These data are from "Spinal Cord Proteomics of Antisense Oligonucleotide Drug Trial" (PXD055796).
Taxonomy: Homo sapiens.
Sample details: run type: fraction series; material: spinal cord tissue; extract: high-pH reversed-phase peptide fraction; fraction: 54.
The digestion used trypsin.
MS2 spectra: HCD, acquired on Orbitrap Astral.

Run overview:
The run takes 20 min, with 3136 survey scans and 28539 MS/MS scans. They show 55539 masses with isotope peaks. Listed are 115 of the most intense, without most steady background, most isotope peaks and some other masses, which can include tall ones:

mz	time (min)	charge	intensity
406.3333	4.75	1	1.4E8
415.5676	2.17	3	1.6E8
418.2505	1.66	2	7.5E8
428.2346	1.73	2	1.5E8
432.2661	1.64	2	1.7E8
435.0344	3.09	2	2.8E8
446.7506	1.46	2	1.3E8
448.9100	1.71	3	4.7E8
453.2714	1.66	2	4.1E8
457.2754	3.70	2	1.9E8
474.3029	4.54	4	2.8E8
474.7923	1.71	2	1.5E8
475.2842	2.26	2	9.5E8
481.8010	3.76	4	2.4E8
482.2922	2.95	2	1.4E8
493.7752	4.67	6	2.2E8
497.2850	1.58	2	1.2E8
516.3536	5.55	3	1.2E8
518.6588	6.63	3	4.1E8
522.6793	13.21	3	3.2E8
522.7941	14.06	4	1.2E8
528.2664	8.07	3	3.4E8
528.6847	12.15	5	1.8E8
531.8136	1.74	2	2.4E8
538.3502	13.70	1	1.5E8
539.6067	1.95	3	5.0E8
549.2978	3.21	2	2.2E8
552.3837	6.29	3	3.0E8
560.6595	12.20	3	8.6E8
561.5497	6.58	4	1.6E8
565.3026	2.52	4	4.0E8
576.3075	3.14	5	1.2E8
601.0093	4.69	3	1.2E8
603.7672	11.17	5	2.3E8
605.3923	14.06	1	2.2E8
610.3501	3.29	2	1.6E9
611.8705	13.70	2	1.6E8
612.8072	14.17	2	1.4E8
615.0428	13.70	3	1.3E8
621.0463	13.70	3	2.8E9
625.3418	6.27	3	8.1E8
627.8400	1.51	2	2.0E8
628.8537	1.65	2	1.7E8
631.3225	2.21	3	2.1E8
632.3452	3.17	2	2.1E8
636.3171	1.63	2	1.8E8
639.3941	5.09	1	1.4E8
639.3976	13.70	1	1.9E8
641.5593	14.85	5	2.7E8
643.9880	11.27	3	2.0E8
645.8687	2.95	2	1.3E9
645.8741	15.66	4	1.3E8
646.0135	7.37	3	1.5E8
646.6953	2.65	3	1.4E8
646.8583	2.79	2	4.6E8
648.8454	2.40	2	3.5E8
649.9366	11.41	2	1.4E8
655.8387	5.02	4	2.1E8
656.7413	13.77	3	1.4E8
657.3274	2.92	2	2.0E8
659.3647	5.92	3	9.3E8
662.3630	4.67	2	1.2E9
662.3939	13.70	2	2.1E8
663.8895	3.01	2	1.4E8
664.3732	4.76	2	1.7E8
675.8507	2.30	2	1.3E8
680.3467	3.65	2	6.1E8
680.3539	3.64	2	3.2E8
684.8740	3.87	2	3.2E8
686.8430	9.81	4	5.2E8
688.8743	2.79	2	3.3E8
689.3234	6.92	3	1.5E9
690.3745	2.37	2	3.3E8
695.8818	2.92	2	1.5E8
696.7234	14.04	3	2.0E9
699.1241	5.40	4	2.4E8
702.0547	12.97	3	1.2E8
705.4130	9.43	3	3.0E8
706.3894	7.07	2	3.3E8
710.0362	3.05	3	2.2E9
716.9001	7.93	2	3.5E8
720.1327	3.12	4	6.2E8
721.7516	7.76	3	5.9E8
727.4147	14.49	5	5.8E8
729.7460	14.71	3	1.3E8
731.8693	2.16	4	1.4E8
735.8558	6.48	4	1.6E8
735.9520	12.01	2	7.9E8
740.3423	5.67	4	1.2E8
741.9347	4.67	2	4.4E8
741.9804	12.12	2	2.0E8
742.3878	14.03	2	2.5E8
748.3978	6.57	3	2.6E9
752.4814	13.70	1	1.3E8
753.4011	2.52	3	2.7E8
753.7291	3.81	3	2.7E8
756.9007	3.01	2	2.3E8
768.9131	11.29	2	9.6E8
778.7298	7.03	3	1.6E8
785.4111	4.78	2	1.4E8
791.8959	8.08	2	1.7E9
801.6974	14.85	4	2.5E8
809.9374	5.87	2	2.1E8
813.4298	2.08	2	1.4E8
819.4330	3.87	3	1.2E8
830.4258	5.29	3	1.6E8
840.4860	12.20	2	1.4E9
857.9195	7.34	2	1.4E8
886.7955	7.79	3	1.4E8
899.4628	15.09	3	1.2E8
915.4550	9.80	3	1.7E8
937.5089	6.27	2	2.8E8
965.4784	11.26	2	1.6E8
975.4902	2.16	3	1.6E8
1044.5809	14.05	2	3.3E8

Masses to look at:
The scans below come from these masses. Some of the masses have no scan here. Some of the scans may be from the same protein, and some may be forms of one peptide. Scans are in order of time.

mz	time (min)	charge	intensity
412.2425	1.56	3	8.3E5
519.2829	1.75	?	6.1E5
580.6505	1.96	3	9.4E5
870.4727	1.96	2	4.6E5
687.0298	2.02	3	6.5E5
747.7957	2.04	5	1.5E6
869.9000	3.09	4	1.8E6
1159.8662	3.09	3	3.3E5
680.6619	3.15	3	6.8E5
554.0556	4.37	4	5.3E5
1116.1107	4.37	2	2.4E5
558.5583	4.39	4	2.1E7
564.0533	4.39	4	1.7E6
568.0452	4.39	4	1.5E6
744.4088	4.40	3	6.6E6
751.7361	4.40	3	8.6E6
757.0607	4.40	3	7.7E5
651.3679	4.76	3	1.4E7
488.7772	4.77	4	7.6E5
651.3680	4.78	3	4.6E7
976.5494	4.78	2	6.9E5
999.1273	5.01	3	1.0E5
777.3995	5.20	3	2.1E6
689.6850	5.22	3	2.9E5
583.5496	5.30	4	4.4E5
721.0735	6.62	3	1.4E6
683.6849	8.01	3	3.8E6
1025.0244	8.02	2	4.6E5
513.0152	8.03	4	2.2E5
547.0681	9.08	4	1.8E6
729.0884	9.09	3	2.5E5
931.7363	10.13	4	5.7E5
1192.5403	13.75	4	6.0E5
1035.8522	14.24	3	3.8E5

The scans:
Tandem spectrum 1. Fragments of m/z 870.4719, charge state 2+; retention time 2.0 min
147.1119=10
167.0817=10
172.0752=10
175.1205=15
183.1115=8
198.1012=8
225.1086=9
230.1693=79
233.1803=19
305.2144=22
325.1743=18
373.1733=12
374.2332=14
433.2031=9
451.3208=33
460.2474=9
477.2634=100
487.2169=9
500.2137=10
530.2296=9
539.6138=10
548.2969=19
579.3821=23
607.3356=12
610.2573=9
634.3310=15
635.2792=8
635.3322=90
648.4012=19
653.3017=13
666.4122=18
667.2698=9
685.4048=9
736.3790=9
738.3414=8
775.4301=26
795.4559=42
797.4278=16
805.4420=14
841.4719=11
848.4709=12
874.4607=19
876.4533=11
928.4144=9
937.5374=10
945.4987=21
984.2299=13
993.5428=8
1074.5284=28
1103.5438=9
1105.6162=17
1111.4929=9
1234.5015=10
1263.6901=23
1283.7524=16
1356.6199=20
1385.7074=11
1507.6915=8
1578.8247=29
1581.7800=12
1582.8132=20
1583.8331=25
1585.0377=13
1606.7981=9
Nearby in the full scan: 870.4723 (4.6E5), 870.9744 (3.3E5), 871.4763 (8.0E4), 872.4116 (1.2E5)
ID: [TMTpro]-GDASPAAAESGAK[TMTpro]
Confidence in the match: 99%
Ion assignments: y1 +K[TMTpro] at 451.3208 | y3 +GA at 579.3821 | y4 +S at 666.4122 | y5 +E at 795.4559 | y7 +AA at 937.5374 | y9 +PA at 1105.6162 | y11 +AS at 1263.6901 | b2 +[TMTpro]-GD at 477.2634 | b3 +A at 548.2969 | b4 +S at 635.3322 | b7 +PAA at 874.4607 | b8 +A at 945.4987 | y4-18 at 648.4012 | a4 at 607.3356 | cleaved tag at 305.2144

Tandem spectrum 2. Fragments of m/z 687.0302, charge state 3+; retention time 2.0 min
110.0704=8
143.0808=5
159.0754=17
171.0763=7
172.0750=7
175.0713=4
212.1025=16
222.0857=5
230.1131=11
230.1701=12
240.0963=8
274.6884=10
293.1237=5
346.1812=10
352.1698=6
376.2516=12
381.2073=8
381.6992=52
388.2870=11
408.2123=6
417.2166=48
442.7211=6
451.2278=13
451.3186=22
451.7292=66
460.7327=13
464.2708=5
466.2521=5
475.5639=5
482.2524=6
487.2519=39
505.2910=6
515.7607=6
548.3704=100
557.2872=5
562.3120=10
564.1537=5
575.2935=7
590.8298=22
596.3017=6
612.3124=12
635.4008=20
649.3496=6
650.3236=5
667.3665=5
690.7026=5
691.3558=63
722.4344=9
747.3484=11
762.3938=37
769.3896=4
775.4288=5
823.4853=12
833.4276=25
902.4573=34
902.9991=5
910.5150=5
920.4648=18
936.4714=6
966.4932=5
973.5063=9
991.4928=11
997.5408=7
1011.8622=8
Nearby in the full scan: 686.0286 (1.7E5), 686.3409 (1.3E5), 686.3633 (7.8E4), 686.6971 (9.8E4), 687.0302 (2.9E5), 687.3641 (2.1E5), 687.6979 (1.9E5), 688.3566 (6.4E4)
ID: [TMTpro]-AEGEAASAASSTSSPK[TMTpro]
Confidence in the match: 99%
Ion assignments: y1 +K[TMTpro] at 451.3186 | y2 +P at 548.3704 | y2^2+ at 274.6884 | y3 +S at 635.4008 | y4 +S at 722.4344 | y5 +T at 823.4853 | y6 +S at 910.5150 | y7 +S at 997.5408 | y11^2+ at 649.3496 | b1 +[TMTpro]-A at 376.2516 | b2 +E at 505.2910 | b3 +G at 562.3120 | b4 +E at 691.3558 | b5 +A at 762.3938 | b6 +A at 833.4276 | b7 +S at 920.4648 | b8 +A at 991.4928 | y14-17^2+ at 769.3896 | b7-18 at 902.4573 | int. AA at 143.0808 | int. AS at 159.0754 | int. SS at 175.0713 | int. AAS-18 at 212.1025 | int. AAS at 230.1131

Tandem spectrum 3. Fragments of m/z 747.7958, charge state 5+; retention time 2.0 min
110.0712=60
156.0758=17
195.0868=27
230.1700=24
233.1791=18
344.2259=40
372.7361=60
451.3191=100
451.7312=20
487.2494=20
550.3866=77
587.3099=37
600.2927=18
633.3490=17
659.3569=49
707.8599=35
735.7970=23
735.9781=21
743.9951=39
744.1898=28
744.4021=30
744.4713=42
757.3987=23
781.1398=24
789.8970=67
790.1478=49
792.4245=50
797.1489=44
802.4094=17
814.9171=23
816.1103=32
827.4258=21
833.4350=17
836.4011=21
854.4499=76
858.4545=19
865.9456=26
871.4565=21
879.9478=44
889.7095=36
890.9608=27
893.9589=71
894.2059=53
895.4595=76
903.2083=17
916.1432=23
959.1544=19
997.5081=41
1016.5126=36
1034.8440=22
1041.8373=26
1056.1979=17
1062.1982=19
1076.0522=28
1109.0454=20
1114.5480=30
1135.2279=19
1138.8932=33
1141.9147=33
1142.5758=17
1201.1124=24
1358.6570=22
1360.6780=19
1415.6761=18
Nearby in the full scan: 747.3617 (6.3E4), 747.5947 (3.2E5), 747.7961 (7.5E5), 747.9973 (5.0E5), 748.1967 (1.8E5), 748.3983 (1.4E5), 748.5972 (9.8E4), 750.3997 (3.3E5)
ID: [TMTpro]-GEAAAERPGEAAVASSPSK[TMTpro]ANGQEN[Deamidated]GHVK[TMTpro] via the M+2 peak
Confidence in the match: 85%
Ion assignments: y1 +K[TMTpro] at 451.3191 | y2 +V at 550.3866 | y3^2+ +H at 344.2259 | y4 +G at 744.4713 | y4^2+ at 372.7361 | y8^2+ at 587.3099 | b4 at 633.3490 | b6 +AE at 833.4350 | b12^2+ at 707.8599 | b13^2+ +V at 757.3987 | b16^2+ +ASS at 879.9478 | b19^3+ +PSK[TMTpro] at 792.4245 | b20^3+ +A at 816.1103 | b15-18^2+ at 827.4258 | p-17^5+ at 743.9951 | imm. H at 110.0712 | p-17^5+ M+1 at 744.1898

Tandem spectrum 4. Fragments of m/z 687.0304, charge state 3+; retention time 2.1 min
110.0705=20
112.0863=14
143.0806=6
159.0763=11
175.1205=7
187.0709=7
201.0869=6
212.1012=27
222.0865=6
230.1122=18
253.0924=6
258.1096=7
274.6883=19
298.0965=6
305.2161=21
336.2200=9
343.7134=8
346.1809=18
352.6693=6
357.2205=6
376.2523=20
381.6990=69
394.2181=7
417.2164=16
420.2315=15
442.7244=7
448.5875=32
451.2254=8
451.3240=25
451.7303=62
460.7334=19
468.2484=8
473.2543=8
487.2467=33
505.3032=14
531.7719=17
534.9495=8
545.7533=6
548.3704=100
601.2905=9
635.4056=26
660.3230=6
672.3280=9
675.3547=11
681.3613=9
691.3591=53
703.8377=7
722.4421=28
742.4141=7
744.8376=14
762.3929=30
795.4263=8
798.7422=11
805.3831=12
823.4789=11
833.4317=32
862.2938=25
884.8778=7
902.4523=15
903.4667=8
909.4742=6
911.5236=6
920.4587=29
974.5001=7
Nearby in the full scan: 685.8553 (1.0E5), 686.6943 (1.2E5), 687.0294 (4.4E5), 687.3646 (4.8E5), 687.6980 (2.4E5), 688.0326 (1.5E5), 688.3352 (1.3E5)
Same precursor as scan 2 and at about the same time. The peaks in common include that scan's b6, b7, y1, y2, y2^2+, y3, y4 and y5.
ID: [TMTpro]-AEGEAASAASSTSSPK[TMTpro]
Confidence in the match: 99%
Ion assignments: y1 +K[TMTpro] at 451.3240 | y2 +P at 548.3704 | y2^2+ at 274.6883 | y3 +S at 635.4056 | y4 +S at 722.4421 | y5 +T at 823.4789 | b1 +[TMTpro]-A at 376.2523 | b2 +E at 505.3032 | b4 +GE at 691.3591 | b5 +A at 762.3929 | b6 +A at 833.4317 | b7 +S at 920.4587 | b7-18 at 902.4523 | p-17^3+ at 681.3613 | int. AAS-18 at 212.1012 | int. AAS at 230.1122 | int. GEA at 258.1096 | cleaved tag at 305.2161

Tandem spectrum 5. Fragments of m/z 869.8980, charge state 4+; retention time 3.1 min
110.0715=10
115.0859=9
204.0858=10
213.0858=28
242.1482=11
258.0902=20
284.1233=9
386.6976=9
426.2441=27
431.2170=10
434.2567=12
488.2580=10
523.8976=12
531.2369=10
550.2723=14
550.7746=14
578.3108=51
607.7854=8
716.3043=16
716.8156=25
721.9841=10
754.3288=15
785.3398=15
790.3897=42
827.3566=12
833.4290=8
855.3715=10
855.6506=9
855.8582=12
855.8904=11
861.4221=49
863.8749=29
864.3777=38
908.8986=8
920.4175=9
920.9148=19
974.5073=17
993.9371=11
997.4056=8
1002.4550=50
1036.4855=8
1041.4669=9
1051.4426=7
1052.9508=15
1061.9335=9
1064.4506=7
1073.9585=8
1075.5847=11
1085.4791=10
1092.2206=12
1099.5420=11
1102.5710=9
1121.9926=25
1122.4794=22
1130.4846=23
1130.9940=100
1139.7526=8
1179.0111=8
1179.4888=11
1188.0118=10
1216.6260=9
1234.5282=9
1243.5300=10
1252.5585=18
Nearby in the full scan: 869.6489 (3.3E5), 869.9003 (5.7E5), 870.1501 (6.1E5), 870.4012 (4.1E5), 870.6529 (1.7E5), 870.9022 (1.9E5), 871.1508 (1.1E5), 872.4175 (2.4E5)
ID: [TMTpro]-EGSPDALQNPC[Carbamidomethyl]YIGTHGC[Carbamidomethyl]DTN[Deamidated]AAC[Carbamidomethyl]RPGPR
Confidence in the match: 50%
Ion assignments: y4 at 426.2441 | y10^2+ at 550.7746 | y13^2+ +GC[Carbamidomethyl]D at 716.8156 | y14^2+ +H at 785.3398 | y14^3+ at 523.8976 | y16^2+ +GT at 864.3777 | y17^2+ +I at 920.9148 | y18^2+ +Y at 1002.4550 | y19^3+ +C[Carbamidomethyl] at 721.9841 | y20^2+ +P at 1130.9940 | y20^3+ at 754.3288 | y21^2+ +N at 1188.0118 | b1 +[TMTpro]-E at 434.2567 | b3 +GS at 578.3108 | b5 +PD at 790.3897 | b6 +A at 861.4221 | b7 +L at 974.5073 | b8 +Q at 1102.5710 | b9 +N at 1216.6260 | y15-17^2+ at 827.3566 | y16-18^2+ at 855.3715 | y16-17^2+ at 855.8582 | y18-17^2+ at 993.9371 | y19-17^2+ at 1073.9585 | y20-18^2+ at 1121.9926 | y20-17^2+ at 1122.4794 | y21-18^2+ at 1179.0111 | y21-17^2+ at 1179.4888 | y22-17^2+ at 1243.5300 | int. PD at 213.0858 | int. PC[Carbamidomethyl] at 258.0902 | int. PDA at 284.1233 | imm. H at 110.0715

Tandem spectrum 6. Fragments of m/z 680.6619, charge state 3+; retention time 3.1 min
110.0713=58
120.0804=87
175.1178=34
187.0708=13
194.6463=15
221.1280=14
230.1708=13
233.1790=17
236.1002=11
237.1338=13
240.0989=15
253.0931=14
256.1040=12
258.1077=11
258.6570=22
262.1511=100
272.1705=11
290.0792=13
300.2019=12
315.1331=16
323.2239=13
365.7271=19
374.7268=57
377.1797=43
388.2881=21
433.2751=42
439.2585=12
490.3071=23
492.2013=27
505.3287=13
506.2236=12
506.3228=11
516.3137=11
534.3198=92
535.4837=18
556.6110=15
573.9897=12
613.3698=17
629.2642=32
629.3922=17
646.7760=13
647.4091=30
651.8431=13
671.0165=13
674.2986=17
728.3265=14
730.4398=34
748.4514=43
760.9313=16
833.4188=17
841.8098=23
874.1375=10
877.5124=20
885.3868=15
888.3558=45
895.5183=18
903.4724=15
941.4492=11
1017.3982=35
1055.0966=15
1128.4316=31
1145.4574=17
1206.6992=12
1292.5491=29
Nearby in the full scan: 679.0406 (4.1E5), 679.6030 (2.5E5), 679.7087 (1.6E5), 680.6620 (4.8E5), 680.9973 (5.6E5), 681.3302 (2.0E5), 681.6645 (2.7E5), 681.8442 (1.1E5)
ID: [TMTpro]-QTITFQEC[Carbamidomethyl]VHDDSR
Confidence in the match: 99%
Ion assignments: y1 +R at 175.1178 | y2 +S at 262.1511 | y3 +D at 377.1797 | y4 +D at 492.2013 | y5 +H at 629.2642 | y5^2+ at 315.1331 | y6 +V at 728.3265 | y7 +C[Carbamidomethyl] at 888.3558 | y8 +E at 1017.3982 | y9 +Q at 1145.4574 | y10 +F at 1292.5491 | y10^2+ at 646.7760 | b1 +[TMTpro]-Q at 433.2751 | b2 +T at 534.3198 | b3 +I at 647.4091 | b4 +T at 748.4514 | b5 +F at 895.5183 | y9-17 at 1128.4316 | b2-18 at 516.3137 | b3-18 at 629.3922 | b4-18 at 730.4398 | b5-18 at 877.5124 | a2 at 506.3228 | int. VH at 237.1338 | int. QE-18 at 240.0989 | int. HD at 253.0931 | int. QE at 258.1077 | int. EC[Carbamidomethyl] at 290.0792 | int. TFQE at 506.2236 | imm. H at 110.0713 | imm. F at 120.0804

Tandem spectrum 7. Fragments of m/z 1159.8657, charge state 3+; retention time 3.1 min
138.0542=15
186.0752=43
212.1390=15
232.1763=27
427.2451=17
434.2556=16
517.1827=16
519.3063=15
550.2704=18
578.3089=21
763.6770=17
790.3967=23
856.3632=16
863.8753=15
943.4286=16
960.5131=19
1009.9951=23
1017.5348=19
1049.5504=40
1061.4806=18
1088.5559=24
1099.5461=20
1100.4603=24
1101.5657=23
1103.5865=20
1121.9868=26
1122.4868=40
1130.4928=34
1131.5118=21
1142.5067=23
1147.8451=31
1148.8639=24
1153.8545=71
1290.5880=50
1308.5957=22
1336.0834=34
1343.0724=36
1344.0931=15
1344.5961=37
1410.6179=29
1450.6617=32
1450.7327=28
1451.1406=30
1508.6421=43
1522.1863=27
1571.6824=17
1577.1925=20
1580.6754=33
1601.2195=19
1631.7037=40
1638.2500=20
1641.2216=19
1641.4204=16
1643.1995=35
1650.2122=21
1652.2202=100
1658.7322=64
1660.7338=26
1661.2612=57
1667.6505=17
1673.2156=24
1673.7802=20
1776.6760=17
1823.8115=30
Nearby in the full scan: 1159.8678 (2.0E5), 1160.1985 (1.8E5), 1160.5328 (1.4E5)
ID: [TMTpro]-EGSPDALQNPC[Carbamidomethyl]YIGTHGC[Carbamidomethyl]DTNAAC[Carbamidomethyl]RPGPR via the M+2 peak
Confidence in the match: 85%
Ion assignments: y10 at 1099.5461 | y10^2+ at 550.2704 | y16^2+ at 863.8753 | y20^2+ at 1130.4928 | b1 +[TMTpro]-E at 434.2556 | b3 +GS at 578.3089 | b18^2+ at 1131.5118 | y20-17^2+ at 1121.9868 | y20-17^2+ M+1 at 1122.4868

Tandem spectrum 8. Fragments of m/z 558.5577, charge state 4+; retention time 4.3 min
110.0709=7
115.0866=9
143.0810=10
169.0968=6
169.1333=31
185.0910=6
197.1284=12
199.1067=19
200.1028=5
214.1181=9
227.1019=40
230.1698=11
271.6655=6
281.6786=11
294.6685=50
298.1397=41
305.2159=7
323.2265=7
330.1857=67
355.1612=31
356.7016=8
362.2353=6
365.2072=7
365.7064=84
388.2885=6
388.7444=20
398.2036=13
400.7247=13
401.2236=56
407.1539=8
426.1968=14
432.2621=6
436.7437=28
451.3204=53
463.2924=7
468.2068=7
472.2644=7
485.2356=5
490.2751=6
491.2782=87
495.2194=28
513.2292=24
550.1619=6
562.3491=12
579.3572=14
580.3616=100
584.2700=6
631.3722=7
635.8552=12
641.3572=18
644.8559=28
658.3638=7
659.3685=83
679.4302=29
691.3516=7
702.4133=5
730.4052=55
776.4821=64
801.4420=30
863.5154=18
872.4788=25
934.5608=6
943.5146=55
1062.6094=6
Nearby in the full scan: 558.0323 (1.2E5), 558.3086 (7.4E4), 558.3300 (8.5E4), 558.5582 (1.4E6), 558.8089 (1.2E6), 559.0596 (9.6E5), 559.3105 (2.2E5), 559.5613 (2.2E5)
ID: [TMTpro]-GEPAAAAAPEAGASPVEK[TMTpro]
Confidence in the match: 99%
Ion assignments: y1 +K[TMTpro] at 451.3204 | y2 +E at 580.3616 | y3 +V at 679.4302 | y4 +P at 776.4821 | y4^2+ at 388.7444 | y5 +S at 863.5154 | y5^2+ at 432.2621 | y6 +A at 934.5608 | y8 +AG at 1062.6094 | y10^2+ +PE at 644.8559 | b1 +[TMTpro]-G at 362.2353 | b2 +E at 491.2782 | b4 +PA at 659.3685 | b5 +A at 730.4052 | b6 +A at 801.4420 | b7 +A at 872.4788 | b8 +A at 943.5146 | y2-18 at 562.3491 | y2-18^2+ at 281.6786 | y10-18^2+ at 635.8552 | b4-18 at 641.3572 | a4 at 631.3722 | a5 at 702.4133 | int. AA-28 at 115.0866 | int. AA at 143.0810 | int. PA at 169.0968 | int. PV-28 at 169.1333 | int. SP at 185.0910 | int. PV at 197.1284 | int. EP-28 at 199.1067 | int. AGA at 200.1028 | int. AAA at 214.1181 | int. EP at 227.1019 | int. EPA at 298.1397 | int. PEAG at 355.1612 | int. PEAGA at 426.1968 | int. PEAGAS at 513.2292 | cleaved tag at 305.2159

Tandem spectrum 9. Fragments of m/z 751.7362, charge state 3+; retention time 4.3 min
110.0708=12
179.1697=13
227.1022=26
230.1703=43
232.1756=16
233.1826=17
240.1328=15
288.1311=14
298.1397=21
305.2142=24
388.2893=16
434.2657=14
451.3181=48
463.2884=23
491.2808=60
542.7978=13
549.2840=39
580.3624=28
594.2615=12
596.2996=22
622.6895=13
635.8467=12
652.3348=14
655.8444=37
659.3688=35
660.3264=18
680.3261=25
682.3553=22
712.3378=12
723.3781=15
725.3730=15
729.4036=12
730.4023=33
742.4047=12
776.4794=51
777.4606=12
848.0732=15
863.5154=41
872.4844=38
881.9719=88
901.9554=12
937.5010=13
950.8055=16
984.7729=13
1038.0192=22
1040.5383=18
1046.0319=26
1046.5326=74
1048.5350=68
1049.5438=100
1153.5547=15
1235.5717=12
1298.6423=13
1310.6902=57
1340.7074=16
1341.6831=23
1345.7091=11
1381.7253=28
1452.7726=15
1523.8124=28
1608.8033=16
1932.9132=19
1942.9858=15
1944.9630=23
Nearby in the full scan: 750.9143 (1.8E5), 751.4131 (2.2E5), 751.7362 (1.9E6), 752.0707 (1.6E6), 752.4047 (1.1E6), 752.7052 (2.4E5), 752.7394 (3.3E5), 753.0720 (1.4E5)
Against scan 8, the neutral mass is about 21.99 Da heavier. The peaks in common include scan 8's b2, b4, b5, b7, y1, y2, y4 and y5. Shifted by that mass, divided by the ion's charge: scan 8's y10^2+ to 655.8444.
ID: [TMTpro]-GEPAAAAAPEAGASPVEK[TMTpro] with a sodium ion in place of a proton (+21.982 Da); the site is not settled
Confidence in the match: 90%
Ion assignments: y1 +K[TMTpro] at 451.3181 | y2 +E at 580.3624 | y4 +PV at 776.4794 | y5 +S at 863.5154 | y10 at 1310.6902 | y10^2+ at 655.8444 | y11 +A at 1381.7253 | y12 +A at 1452.7726 | y13 +A at 1523.8124 | y16^2+ +PAA at 881.9719 | b2 +[TMTpro]-GE at 491.2808 | b4 +PA at 659.3688 | b5 +A at 730.4023 | b7 +AA at 872.4844 | y11-18^2+ at 682.3553 | y17-18^2+ at 937.5010 | a2 at 463.2884 | int. PAA at 240.1328 | int. EPA at 298.1397 | cleaved tag at 305.2142

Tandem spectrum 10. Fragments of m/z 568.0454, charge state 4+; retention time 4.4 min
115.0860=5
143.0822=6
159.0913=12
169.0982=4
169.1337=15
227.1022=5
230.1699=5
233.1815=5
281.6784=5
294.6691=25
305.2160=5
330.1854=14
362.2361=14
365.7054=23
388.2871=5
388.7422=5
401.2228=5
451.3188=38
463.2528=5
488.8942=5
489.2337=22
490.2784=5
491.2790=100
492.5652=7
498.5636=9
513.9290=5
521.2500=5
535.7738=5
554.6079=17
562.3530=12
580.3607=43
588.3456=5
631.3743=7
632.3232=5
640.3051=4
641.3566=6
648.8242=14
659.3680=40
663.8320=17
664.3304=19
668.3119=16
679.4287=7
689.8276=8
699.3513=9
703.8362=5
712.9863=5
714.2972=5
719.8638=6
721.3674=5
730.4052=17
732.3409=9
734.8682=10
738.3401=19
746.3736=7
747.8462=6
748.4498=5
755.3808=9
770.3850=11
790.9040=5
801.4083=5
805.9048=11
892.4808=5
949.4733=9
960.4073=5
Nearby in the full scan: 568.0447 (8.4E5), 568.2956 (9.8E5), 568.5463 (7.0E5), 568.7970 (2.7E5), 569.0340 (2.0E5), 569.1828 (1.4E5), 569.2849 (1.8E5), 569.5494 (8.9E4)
Relative to scan 8, this peptide measures about 37.95 Da heavier. Shared peaks include scan 8's b1, b2, b4, b5, y1, y2, y3 and y4^2+. Shifted by that mass, divided by the ion's charge: scan 8's y10^2+ to 663.8320.
ID: [TMTpro]-GEPAAAAAPEAGASPVEK[TMTpro] + a calcium ion in place of two protons (+37.947 Da) (site open)
Confidence in the match: 90%
Ion assignments: y1 +K[TMTpro] at 451.3188 | y2 +E at 580.3607 | y3 +V at 679.4287 | y4^2+ +P at 388.7422 | y10^2+ at 663.8320 | y11^2+ +A at 699.3513 | y12^2+ +A at 734.8682 | y13^2+ +A at 770.3850 | y14^2+ +A at 805.9048 | b1 +[TMTpro]-G at 362.2361 | b2 +E at 491.2790 | b4 +PA at 659.3680 | b5 +A at 730.4052 | y2-18 at 562.3530 | y2-18^2+ at 281.6784 | b4-18 at 641.3566 | a4 at 631.3743 | int. AA-28 at 115.0860 | int. AA at 143.0822 | int. PA at 169.0982 | int. EP at 227.1022 | cleaved tag at 305.2160 | y10^2+ M+1 at 664.3304

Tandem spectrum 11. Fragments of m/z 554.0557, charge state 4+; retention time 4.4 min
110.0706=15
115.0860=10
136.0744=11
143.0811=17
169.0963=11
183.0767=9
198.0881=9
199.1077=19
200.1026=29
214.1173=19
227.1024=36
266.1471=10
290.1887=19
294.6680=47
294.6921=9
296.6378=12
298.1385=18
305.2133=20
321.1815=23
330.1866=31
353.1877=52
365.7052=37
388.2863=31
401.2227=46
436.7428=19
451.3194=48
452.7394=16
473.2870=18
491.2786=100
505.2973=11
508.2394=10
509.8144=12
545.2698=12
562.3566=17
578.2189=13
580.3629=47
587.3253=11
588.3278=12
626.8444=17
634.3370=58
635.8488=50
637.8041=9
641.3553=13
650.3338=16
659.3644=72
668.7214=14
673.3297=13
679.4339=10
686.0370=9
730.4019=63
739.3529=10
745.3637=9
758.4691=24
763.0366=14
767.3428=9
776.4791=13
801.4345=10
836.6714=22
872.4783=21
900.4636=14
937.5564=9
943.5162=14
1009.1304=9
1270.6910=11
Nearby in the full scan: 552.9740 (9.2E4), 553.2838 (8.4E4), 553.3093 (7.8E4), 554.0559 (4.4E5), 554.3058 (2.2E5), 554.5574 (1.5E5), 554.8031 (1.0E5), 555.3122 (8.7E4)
ID: unknown

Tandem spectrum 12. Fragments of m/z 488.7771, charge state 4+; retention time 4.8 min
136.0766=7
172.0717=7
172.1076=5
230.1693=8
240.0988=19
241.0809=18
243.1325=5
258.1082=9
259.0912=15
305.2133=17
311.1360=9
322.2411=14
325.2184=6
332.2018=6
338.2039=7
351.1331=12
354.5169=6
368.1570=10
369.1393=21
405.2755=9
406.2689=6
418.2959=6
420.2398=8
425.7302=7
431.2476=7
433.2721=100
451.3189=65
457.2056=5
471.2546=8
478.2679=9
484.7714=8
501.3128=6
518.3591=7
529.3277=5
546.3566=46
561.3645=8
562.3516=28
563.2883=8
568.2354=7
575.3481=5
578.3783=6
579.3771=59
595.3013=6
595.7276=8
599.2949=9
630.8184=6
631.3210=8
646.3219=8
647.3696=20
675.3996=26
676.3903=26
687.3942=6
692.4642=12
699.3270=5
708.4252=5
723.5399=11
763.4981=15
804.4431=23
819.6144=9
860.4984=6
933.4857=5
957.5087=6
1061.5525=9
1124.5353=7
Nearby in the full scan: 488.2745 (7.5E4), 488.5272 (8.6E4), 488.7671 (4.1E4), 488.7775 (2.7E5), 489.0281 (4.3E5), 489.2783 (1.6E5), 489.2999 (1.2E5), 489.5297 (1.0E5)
ID: [TMTpro]-QLEEEQQALQK[TMTpro]
Confidence in the match: 99%
Ion assignments: y1 +K[TMTpro] at 451.3189 | y2 +Q at 579.3771 | y3 +L at 692.4642 | y4 +A at 763.4981 | b1 +[TMTpro]-Q at 433.2721 | b2 +L at 546.3566 | b3 +E at 675.3996 | b4 +E at 804.4431 | b5 +E at 933.4857 | b6 +Q at 1061.5525 | y2-18 at 561.3645 | y2-17 at 562.3516 | b2-17 at 529.3277 | a1 at 405.2755 | a2 at 518.3591 | int. EQ-18 at 240.0988 | int. EE-18 at 241.0809 | int. LE at 243.1325 | int. EQ at 258.1082 | int. EE at 259.0912 | int. EQQA at 457.2056 | cleaved tag at 305.2133

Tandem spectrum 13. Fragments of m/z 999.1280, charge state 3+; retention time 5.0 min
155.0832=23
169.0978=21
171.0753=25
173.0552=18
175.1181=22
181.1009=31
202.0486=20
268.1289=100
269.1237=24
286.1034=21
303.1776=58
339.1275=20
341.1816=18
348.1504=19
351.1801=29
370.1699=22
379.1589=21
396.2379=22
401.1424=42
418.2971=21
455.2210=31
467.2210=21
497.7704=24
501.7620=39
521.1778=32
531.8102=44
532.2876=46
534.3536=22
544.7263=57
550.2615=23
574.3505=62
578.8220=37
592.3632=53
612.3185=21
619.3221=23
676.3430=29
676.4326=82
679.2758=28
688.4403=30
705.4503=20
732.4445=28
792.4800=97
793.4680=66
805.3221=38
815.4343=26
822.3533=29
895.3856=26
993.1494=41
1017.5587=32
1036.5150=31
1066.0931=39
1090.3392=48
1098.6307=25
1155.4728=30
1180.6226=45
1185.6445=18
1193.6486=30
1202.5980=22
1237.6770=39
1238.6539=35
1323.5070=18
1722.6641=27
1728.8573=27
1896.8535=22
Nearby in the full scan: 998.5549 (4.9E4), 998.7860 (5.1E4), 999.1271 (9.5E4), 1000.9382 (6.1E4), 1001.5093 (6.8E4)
ID: [TMTpro]-LSSLSSQ[Deamidated]TEPTSAGDQYDC[Carbamidomethyl]SRDQR via the M+2 peak
Confidence in the match: 45%
Could also be: [TMTpro]-LSSLSSQTEPTSAGDQ[Deamidated]YDC[Carbamidomethyl]SRDQR via the M+2 peak (confidence 30%); [TMTpro]-LSSLSSQTEPTSAGDQYDC[Carbamidomethyl]SRDQ[Deamidated]R via the M+2 peak (confidence 10%)
Ion assignments, assuming the first: y1 +R at 175.1181 | y2 +Q at 303.1776 | b1 +[TMTpro]-L at 418.2971 | b3 +SS at 592.3632 | b4 +L at 705.4503 | b5 +S at 792.4800 | b9 at 1238.6539 | b3-18 at 574.3505

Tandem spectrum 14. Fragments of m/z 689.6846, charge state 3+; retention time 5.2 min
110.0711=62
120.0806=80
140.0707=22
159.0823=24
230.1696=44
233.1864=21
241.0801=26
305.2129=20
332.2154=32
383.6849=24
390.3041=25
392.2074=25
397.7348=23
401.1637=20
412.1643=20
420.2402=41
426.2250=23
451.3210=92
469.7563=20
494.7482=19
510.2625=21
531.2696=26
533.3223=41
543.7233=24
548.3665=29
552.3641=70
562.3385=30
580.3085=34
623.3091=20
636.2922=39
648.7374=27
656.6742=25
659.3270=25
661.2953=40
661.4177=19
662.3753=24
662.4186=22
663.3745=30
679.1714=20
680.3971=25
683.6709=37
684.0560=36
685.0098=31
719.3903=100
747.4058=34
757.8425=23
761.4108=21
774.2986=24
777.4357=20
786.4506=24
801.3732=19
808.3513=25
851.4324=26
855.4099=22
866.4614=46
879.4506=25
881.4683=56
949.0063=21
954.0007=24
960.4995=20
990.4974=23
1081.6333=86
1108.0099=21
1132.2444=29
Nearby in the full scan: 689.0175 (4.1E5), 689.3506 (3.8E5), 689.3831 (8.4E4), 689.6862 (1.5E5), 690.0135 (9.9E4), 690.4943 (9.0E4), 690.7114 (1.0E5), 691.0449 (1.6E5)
ID: [TMTpro]-DIEGFM[Oxidation]EENQTK[TMTpro] via the M+2 peak
Confidence in the match: 99%
Ion assignments: y1 +K[TMTpro] at 451.3210 | y2 +T at 552.3641 | y4^2+ +NQ at 397.7348 | b1 +[TMTpro]-D at 420.2402 | b2 +I at 533.3223 | b3 +E at 662.3753 | b4 +G at 719.3903 | b5 +F at 866.4614 | y3-18 at 662.4186 | y4-17 at 777.4357 | imm. F at 120.0806 | cleaved tag at 305.2129 | b3 M+1 at 663.3745

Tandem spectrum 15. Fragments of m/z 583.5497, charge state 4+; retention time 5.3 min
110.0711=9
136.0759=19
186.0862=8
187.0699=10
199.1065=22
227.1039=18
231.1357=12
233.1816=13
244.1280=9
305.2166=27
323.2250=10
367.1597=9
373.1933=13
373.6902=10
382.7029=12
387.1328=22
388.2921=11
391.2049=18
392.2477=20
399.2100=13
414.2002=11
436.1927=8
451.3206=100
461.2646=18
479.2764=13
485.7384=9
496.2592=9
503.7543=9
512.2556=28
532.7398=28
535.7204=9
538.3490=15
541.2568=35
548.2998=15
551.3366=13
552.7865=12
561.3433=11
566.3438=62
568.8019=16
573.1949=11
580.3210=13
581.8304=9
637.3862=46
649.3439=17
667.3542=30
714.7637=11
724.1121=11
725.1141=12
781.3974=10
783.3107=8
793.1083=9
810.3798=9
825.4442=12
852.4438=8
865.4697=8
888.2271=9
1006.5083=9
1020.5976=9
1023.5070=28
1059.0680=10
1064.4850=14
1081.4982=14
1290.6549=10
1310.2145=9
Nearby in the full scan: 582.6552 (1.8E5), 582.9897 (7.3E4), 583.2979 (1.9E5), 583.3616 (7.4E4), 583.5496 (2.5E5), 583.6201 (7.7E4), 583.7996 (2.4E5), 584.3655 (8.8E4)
ID: [TMTpro]-SSTSNANDIIPEC[Carbamidomethyl]ADK[TMTpro] via the M+1 peak
Confidence in the match: 99%
Ion assignments: y1 +K[TMTpro] at 451.3206 | y2 +D at 566.3438 | y3 +A at 637.3862 | y4^2+ +C[Carbamidomethyl] at 399.2100 | y6 +PE at 1023.5070 | y6^2+ at 512.2556 | y7^2+ +I at 568.8019 | b1 +[TMTpro]-S at 392.2477 | b2 +S at 479.2764 | b3 +T at 580.3210 | b4 +S at 667.3542 | b5 +N at 781.3974 | b6 +A at 852.4438 | b8 +ND at 1081.4982 | y6-17^2+ at 503.7543 | b2-18 at 461.2646 | b4-18 at 649.3439 | b8-17 at 1064.4850 | b10-17 at 1290.6549 | int. NA at 186.0862 | int. AD at 187.0699 | int. PE-28 at 199.1065 | int. PE at 227.1039 | int. PEC[Carbamidomethyl] at 387.1328 | int. ANDI at 414.2002 | int. PEC[Carbamidomethyl]AD at 573.1949

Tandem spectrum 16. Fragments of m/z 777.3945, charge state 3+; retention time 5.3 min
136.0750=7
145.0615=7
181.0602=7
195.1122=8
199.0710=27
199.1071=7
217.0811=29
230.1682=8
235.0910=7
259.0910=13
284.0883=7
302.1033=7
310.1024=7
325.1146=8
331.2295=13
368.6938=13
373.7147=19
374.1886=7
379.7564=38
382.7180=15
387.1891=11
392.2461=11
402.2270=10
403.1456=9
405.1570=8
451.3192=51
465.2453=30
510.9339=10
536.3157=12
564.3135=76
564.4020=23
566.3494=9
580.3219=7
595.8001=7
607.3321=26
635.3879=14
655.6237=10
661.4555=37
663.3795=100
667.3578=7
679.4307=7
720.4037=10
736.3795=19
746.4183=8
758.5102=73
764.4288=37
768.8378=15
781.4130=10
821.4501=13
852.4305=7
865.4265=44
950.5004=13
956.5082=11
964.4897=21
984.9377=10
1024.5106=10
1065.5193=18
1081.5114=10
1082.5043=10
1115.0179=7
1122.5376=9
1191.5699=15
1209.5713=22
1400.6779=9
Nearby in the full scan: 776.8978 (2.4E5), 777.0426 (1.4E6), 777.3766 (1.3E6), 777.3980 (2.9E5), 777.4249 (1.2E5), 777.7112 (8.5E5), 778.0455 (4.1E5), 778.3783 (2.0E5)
ID: [TMTpro]-SSTSNANDIIPEC[Carbamidomethyl]ADK[TMTpro]
Confidence in the match: 90%
Ion assignments: y1 +K[TMTpro] at 451.3192 | y2 +D at 566.3494 | b1 +[TMTpro]-S at 392.2461 | b3 +ST at 580.3219 | b4 +S at 667.3578 | b5 +N at 781.4130 | b6 +A at 852.4305 | b8 +ND at 1081.5114

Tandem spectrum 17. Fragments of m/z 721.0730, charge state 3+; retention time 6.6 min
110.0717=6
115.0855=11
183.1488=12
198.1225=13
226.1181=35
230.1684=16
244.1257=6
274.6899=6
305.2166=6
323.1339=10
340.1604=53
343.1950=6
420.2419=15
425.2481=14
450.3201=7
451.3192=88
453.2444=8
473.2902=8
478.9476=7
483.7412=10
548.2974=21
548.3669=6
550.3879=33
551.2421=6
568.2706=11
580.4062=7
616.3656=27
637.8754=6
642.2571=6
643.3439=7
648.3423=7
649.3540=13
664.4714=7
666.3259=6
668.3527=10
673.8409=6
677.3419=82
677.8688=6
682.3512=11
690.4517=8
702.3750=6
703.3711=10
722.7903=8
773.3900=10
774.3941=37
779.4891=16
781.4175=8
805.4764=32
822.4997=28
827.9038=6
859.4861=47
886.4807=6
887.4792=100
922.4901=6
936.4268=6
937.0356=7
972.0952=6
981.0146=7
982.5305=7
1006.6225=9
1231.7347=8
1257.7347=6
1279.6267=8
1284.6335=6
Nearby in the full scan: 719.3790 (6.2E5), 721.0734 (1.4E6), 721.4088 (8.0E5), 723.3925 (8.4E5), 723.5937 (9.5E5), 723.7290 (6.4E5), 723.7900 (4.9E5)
ID: [TMTpro]-DQEPIPQN[Deamidated]IDRVK[TMTpro]
Confidence in the match: 65%
Could also be: [TMTpro]-DQEPIPQ[Deamidated]NIDRVK[TMTpro] (confidence 25%)
Ion assignments, assuming the first: y1 +K[TMTpro] at 451.3192 | y2 +V at 550.3879 | y8^2+ at 637.8754 | b1 +[TMTpro]-D at 420.2419 | b2 +Q at 548.2974 | b3 +E at 677.3419 | b4 +P at 774.3941 | b5 +I at 887.4792 | a5 at 859.4861 | cleaved tag at 305.2166

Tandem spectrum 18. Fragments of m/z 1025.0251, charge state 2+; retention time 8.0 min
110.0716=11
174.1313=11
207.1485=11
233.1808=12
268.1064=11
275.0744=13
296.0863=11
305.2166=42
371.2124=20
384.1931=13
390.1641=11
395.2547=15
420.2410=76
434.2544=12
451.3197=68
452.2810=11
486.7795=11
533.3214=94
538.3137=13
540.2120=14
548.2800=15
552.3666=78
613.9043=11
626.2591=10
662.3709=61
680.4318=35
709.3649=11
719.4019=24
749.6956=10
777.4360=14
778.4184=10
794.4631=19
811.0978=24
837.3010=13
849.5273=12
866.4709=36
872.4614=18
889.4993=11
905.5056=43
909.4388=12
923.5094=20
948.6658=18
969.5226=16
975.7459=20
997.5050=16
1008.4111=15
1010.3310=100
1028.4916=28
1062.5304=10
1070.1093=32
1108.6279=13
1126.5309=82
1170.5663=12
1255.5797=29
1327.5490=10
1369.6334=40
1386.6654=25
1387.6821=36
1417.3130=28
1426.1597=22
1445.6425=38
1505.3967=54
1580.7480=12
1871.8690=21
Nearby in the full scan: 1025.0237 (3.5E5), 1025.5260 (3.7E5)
ID: [TMTpro]-DIEGFMEENQTK[TMTpro]
Confidence in the match: 99%
Ion assignments: y1 +K[TMTpro] at 451.3197 | y2 +T at 552.3666 | y3 +Q at 680.4318 | y4 +N at 794.4631 | y5 +E at 923.5094 | y9 at 1387.6821 | b1 +[TMTpro]-D at 420.2410 | b2 +I at 533.3214 | b3 +E at 662.3709 | b4 +G at 719.4019 | b5 +F at 866.4709 | b6 +M at 997.5050 | b7 +E at 1126.5309 | b8 +E at 1255.5797 | b9 +N at 1369.6334 | y4-17 at 777.4360 | y5-18 at 905.5056 | b11-18 at 1580.7480 | cleaved tag at 305.2166

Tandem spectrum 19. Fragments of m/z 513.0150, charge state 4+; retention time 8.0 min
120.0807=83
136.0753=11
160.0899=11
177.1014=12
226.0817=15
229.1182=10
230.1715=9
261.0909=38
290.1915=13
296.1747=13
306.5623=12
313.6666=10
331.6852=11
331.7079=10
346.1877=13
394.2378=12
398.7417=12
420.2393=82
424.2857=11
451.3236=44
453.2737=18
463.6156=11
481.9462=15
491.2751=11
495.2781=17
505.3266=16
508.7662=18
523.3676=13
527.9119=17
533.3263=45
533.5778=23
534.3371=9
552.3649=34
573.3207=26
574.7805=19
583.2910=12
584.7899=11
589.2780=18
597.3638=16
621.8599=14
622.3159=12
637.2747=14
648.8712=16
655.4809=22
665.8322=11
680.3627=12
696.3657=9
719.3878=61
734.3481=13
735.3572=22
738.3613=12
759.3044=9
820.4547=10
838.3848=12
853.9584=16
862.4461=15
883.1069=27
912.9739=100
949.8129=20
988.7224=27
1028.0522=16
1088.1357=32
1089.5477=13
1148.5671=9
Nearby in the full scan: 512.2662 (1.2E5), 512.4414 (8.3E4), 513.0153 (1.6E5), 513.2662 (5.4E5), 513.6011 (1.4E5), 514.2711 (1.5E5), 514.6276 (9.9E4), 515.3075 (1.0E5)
The same neutral mass as scan 18, at another charge and at about the same time. The peaks in common include that scan's b1, b2, b4 and y2.
ID: [TMTpro]-DIEGFMEENQTK[TMTpro]
Confidence in the match: 90%
Ion assignments: y2 +TK[TMTpro] at 552.3649 | y8^2+ at 665.8322 | b1 +[TMTpro]-D at 420.2393 | b2 +I at 533.3263 | b4 +EG at 719.3878 | y3-18^2+ at 331.7079 | y7-18^2+ at 583.2910 | a2 at 505.3266 | imm. F at 120.0807

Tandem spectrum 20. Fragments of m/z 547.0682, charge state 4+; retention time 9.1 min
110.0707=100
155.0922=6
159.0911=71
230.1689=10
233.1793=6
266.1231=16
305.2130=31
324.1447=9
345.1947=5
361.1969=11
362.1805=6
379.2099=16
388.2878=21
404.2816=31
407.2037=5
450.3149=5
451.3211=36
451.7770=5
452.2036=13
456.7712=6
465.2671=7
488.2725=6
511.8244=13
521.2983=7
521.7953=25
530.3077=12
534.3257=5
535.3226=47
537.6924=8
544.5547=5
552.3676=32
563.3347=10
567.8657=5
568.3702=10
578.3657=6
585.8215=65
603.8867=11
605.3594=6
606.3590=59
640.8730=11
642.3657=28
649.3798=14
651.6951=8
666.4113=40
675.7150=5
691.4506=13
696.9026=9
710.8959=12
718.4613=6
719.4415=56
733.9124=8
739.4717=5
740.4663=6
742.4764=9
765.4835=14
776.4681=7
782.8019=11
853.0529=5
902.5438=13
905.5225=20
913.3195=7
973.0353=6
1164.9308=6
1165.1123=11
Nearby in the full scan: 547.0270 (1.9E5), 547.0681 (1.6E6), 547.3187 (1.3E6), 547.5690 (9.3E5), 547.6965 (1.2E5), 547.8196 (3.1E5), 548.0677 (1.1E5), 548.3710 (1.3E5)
ID: [TMTpro]-VMALWHQLHVNTK[TMTpro]
Confidence in the match: 99%
Ion assignments: y1 +K[TMTpro] at 451.3211 | y2 +T at 552.3676 | y3 +N at 666.4113 | y4 +V at 765.4835 | y5 +H at 902.5438 | y5^2+ at 451.7770 | y8^2+ +HQL at 640.8730 | y9^2+ +W at 733.9124 | b1 +[TMTpro]-V at 404.2816 | b2 +M at 535.3226 | b3 +A at 606.3590 | b4 +L at 719.4415 | b5 +W at 905.5225 | b6^2+ +H at 521.7953 | b7^2+ +Q at 585.8215 | b8^2+ +L at 642.3657 | b9^2+ +H at 710.8959 | y3-17 at 649.3798 | y7-18^2+ at 563.3347 | a3 at 578.3657 | a4 at 691.4506 | int. HQ at 266.1231 | int. WH at 324.1447 | int. HQL at 379.2099 | int. WHQ at 452.2036 | imm. H at 110.0707 | imm. W at 159.0911 | cleaved tag at 305.2130

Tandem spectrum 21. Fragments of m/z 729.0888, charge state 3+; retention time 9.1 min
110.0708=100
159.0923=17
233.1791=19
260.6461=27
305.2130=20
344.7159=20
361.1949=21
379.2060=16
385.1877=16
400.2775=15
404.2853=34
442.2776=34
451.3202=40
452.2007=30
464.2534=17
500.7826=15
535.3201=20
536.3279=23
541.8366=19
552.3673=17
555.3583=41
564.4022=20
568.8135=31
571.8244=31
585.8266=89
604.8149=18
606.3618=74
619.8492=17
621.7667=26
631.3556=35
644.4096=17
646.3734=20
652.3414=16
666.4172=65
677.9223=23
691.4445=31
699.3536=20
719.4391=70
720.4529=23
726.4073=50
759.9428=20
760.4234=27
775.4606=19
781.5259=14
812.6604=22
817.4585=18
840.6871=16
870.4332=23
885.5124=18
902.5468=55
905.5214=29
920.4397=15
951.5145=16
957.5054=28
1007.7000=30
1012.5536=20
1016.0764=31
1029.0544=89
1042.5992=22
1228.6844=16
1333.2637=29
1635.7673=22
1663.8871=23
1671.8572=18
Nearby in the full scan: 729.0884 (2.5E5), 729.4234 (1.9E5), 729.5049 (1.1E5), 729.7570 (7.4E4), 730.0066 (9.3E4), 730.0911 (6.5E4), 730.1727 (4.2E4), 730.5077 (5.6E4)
Same neutral mass as scan 20, at another charge and at about the same time. Recurring here: that scan's b3, b4, b5, b7^2+, y1, y2, y3 and y5.
ID: [TMTpro]-VMALWHQLHVNTK[TMTpro]
Confidence in the match: 99%
Ion assignments: y1 +K[TMTpro] at 451.3202 | y2 +T at 552.3673 | y3 +N at 666.4172 | y5 +HV at 902.5468 | b1 +[TMTpro]-V at 404.2853 | b2 +M at 535.3201 | b3 +A at 606.3618 | b4 +L at 719.4391 | b5 +W at 905.5214 | b6 +H at 1042.5992 | b7^2+ +Q at 585.8266 | b10^2+ +LHV at 760.4234 | b11^2+ +N at 817.4585 | y5-17 at 885.5124 | imm. H at 110.0708 | imm. W at 159.0923 | cleaved tag at 305.2130

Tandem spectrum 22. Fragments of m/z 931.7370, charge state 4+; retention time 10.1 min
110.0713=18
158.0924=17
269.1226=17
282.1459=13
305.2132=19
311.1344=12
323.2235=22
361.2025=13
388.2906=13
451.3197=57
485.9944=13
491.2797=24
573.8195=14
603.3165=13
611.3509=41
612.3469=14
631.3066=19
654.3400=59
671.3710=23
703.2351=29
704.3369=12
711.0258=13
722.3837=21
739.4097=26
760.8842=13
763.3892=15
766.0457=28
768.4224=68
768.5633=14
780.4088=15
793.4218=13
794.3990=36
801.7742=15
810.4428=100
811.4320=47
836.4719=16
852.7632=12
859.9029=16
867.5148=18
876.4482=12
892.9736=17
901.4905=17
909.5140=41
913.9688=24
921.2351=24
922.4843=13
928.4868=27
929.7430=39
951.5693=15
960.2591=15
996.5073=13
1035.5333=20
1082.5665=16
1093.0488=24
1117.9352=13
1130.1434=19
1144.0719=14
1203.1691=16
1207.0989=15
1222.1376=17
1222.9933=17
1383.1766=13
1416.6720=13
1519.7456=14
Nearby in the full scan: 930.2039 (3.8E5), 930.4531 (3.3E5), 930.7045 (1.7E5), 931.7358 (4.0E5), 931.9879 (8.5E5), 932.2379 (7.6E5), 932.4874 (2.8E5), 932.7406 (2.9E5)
ID: [TMTpro]-DAYRPTTDADK[TMTpro]IEDEVTRQ[Deamidated]VAQC[Carbamidomethyl]K[TMTpro] via the M+1 peak
Confidence in the match: 45%
Could also be: [TMTpro]-DAYRPTTDADK[TMTpro]IEDEVTRQVAQC[Carbamidomethyl]K[TMTpro] via the M+2 peak (confidence 25%); [TMTpro]-DAYRPTTDADK[TMTpro]IEDEVTRQVAQ[Deamidated]C[Carbamidomethyl]K[TMTpro] via the M+1 peak (confidence 20%)
A deamidated peptide is hard to tell from a heavier isotope of the unmodified one.
Ion assignments, assuming the first: y1 +K[TMTpro] at 451.3197 | y2 +C[Carbamidomethyl] at 611.3509 | y3 +Q at 739.4097 | y5 +VA at 909.5140 | b2 +[TMTpro]-DA at 491.2797 | b3 +Y at 654.3400 | b4 +R at 810.4428 | y3-17 at 722.3837 | b4-17 at 793.4218 | cleaved tag at 305.2132

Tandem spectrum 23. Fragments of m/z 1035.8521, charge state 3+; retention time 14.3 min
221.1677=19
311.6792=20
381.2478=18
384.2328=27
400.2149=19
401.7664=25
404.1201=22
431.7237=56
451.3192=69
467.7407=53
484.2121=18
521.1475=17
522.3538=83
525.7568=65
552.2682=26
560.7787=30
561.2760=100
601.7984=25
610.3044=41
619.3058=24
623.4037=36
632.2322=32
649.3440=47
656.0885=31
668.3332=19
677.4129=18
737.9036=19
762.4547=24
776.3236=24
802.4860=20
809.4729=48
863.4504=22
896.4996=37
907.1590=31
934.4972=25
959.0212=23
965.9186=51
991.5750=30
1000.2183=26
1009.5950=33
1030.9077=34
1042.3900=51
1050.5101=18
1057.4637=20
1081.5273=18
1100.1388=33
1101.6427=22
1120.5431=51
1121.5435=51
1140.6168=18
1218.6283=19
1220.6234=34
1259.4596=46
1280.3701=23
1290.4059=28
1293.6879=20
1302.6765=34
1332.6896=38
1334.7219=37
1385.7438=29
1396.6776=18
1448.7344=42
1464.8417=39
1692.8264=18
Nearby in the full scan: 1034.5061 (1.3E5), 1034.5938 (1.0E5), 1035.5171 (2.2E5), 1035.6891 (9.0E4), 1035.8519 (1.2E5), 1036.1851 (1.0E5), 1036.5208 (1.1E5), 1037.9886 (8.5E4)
ID: [TMTpro]-LC[Carbamidomethyl]EGK[Acetyl]EGSQC[Carbamidomethyl]AENFSPNLSVTK[TMTpro]
Confidence in the match: 35%
Ion assignments: y1 +K[TMTpro] at 451.3192 | b5 at 934.4972 | b7 +EG at 1120.5431 | b7^2+ at 560.7787 | b9^2+ +SQ at 668.3332 | b7-17^2+ at 552.2682 | b7 M+1 at 1121.5435

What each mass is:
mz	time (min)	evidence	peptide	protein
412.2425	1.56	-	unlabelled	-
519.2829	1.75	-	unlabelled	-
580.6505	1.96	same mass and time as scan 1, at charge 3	[TMTpro]-GDASPAAAESGAK[TMTpro]	MARCKS
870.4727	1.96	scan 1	[TMTpro]-GDASPAAAESGAK[TMTpro]	MARCKS
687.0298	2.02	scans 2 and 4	[TMTpro]-AEGEAASAASSTSSPK[TMTpro]	MARCKS
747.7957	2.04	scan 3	[TMTpro]-GEAAAERPGEAAVASSPSK[TMTpro]ANGQEN[Deamidated]GHVK[TMTpro] via the M+2 peak	MARCKS
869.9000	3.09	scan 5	[TMTpro]-EGSPDALQNPC[Carbamidomethyl]YIGTHGC[Carbamidomethyl]DTN[Deamidated]AAC[Carbamidomethyl]RPGPR (only a guess)	NID1, if the peptide is right
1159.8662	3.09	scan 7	[TMTpro]-EGSPDALQNPC[Carbamidomethyl]YIGTHGC[Carbamidomethyl]DTNAAC[Carbamidomethyl]RPGPR via the M+2 peak	NID1
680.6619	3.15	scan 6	[TMTpro]-QTITFQEC[Carbamidomethyl]VHDDSR	NID1
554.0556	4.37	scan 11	unlabelled	-
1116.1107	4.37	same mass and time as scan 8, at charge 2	[TMTpro]-GEPAAAAAPEAGASPVEK[TMTpro]	MARCKS
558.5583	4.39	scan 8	[TMTpro]-GEPAAAAAPEAGASPVEK[TMTpro]	MARCKS
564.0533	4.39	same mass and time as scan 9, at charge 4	[TMTpro]-GEPAAAAAPEAGASPVEK[TMTpro] and a sodium ion in place of a proton (+21.982 Da), position not fixed by the fragments	MARCKS
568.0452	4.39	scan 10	[TMTpro]-GEPAAAAAPEAGASPVEK[TMTpro] with a calcium ion in place of two protons (+37.947 Da) (unlocalised)	MARCKS
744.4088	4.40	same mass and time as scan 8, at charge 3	[TMTpro]-GEPAAAAAPEAGASPVEK[TMTpro]	MARCKS
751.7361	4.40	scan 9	[TMTpro]-GEPAAAAAPEAGASPVEK[TMTpro] + a sodium ion in place of a proton (+21.982 Da) (site open)	MARCKS
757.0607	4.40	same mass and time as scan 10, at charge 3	[TMTpro]-GEPAAAAAPEAGASPVEK[TMTpro] with a calcium ion in place of two protons (+37.947 Da) (unlocalised)	MARCKS
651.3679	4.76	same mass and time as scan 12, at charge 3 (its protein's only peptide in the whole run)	[TMTpro]-QLEEEQQALQK[TMTpro]	TPM2 (rests on one peptide)
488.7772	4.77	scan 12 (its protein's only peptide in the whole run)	[TMTpro]-QLEEEQQALQK[TMTpro]	TPM2 (rests on one peptide)
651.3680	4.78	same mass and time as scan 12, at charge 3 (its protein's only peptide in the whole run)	[TMTpro]-QLEEEQQALQK[TMTpro]	TPM2 (rests on one peptide)
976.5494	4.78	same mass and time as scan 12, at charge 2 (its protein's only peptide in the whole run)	[TMTpro]-QLEEEQQALQK[TMTpro]	TPM2 (rests on one peptide)
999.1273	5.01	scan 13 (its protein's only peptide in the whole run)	[TMTpro]-LSSLSSQ[Deamidated]TEPTSAGDQYDC[Carbamidomethyl]SRDQR via the M+2 peak (uncertain)	KIAA1671 (rests on one peptide)
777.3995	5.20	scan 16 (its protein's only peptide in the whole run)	[TMTpro]-SSTSNANDIIPEC[Carbamidomethyl]ADK[TMTpro]	IQGAP2 (rests on one peptide)
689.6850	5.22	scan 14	[TMTpro]-DIEGFM[Oxidation]EENQTK[TMTpro] via the M+2 peak	MACF1
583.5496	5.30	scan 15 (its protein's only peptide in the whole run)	[TMTpro]-SSTSNANDIIPEC[Carbamidomethyl]ADK[TMTpro] via the M+1 peak	IQGAP2 (rests on one peptide)
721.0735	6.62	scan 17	[TMTpro]-DQEPIPQN[Deamidated]IDRVK[TMTpro] (uncertain)	MACF1
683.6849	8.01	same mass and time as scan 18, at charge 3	[TMTpro]-DIEGFMEENQTK[TMTpro]	MACF1
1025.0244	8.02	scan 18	[TMTpro]-DIEGFMEENQTK[TMTpro]	MACF1
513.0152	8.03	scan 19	[TMTpro]-DIEGFMEENQTK[TMTpro]	MACF1
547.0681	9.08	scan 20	[TMTpro]-VMALWHQLHVNTK[TMTpro]	MACF1
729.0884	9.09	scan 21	[TMTpro]-VMALWHQLHVNTK[TMTpro]	MACF1
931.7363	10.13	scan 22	[TMTpro]-DAYRPTTDADK[TMTpro]IEDEVTRQ[Deamidated]VAQC[Carbamidomethyl]K[TMTpro] via the M+1 peak (uncertain)	MACF1
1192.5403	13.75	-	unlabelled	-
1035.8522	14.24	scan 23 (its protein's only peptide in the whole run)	[TMTpro]-LC[Carbamidomethyl]EGK[Acetyl]EGSQC[Carbamidomethyl]AENFSPNLSVTK[TMTpro] (only a guess)	ZNF791, if the peptide is right (rests on one peptide)

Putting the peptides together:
- Scans 1, 2, 3, 4, 8, 9 and 10: 4 peptides of Myristoylated alanine-rich C-kinase substrate (MARCKS, P29966). These scans cover residues 12-40, 43-55, 88-105 and 122-137 of its 332 residues.
- Scans 6 and 7: 2 peptides of Nidogen-1 (NID1, P14543). These scans cover residues 611-624 and 662-690 of its 1247 residues. Scan 5 may belong here too.
- Scans 14, 17, 18, 19, 20, 21 and 22: 4 peptides of Microtubule-actin cross-linking factor 1, isoforms 1/2/3/4/5 (MACF1, Q9UPN3). These scans cover residues 943-955, 3679-3690, 6905-6917 and 7111-7134 of its 7388 residues.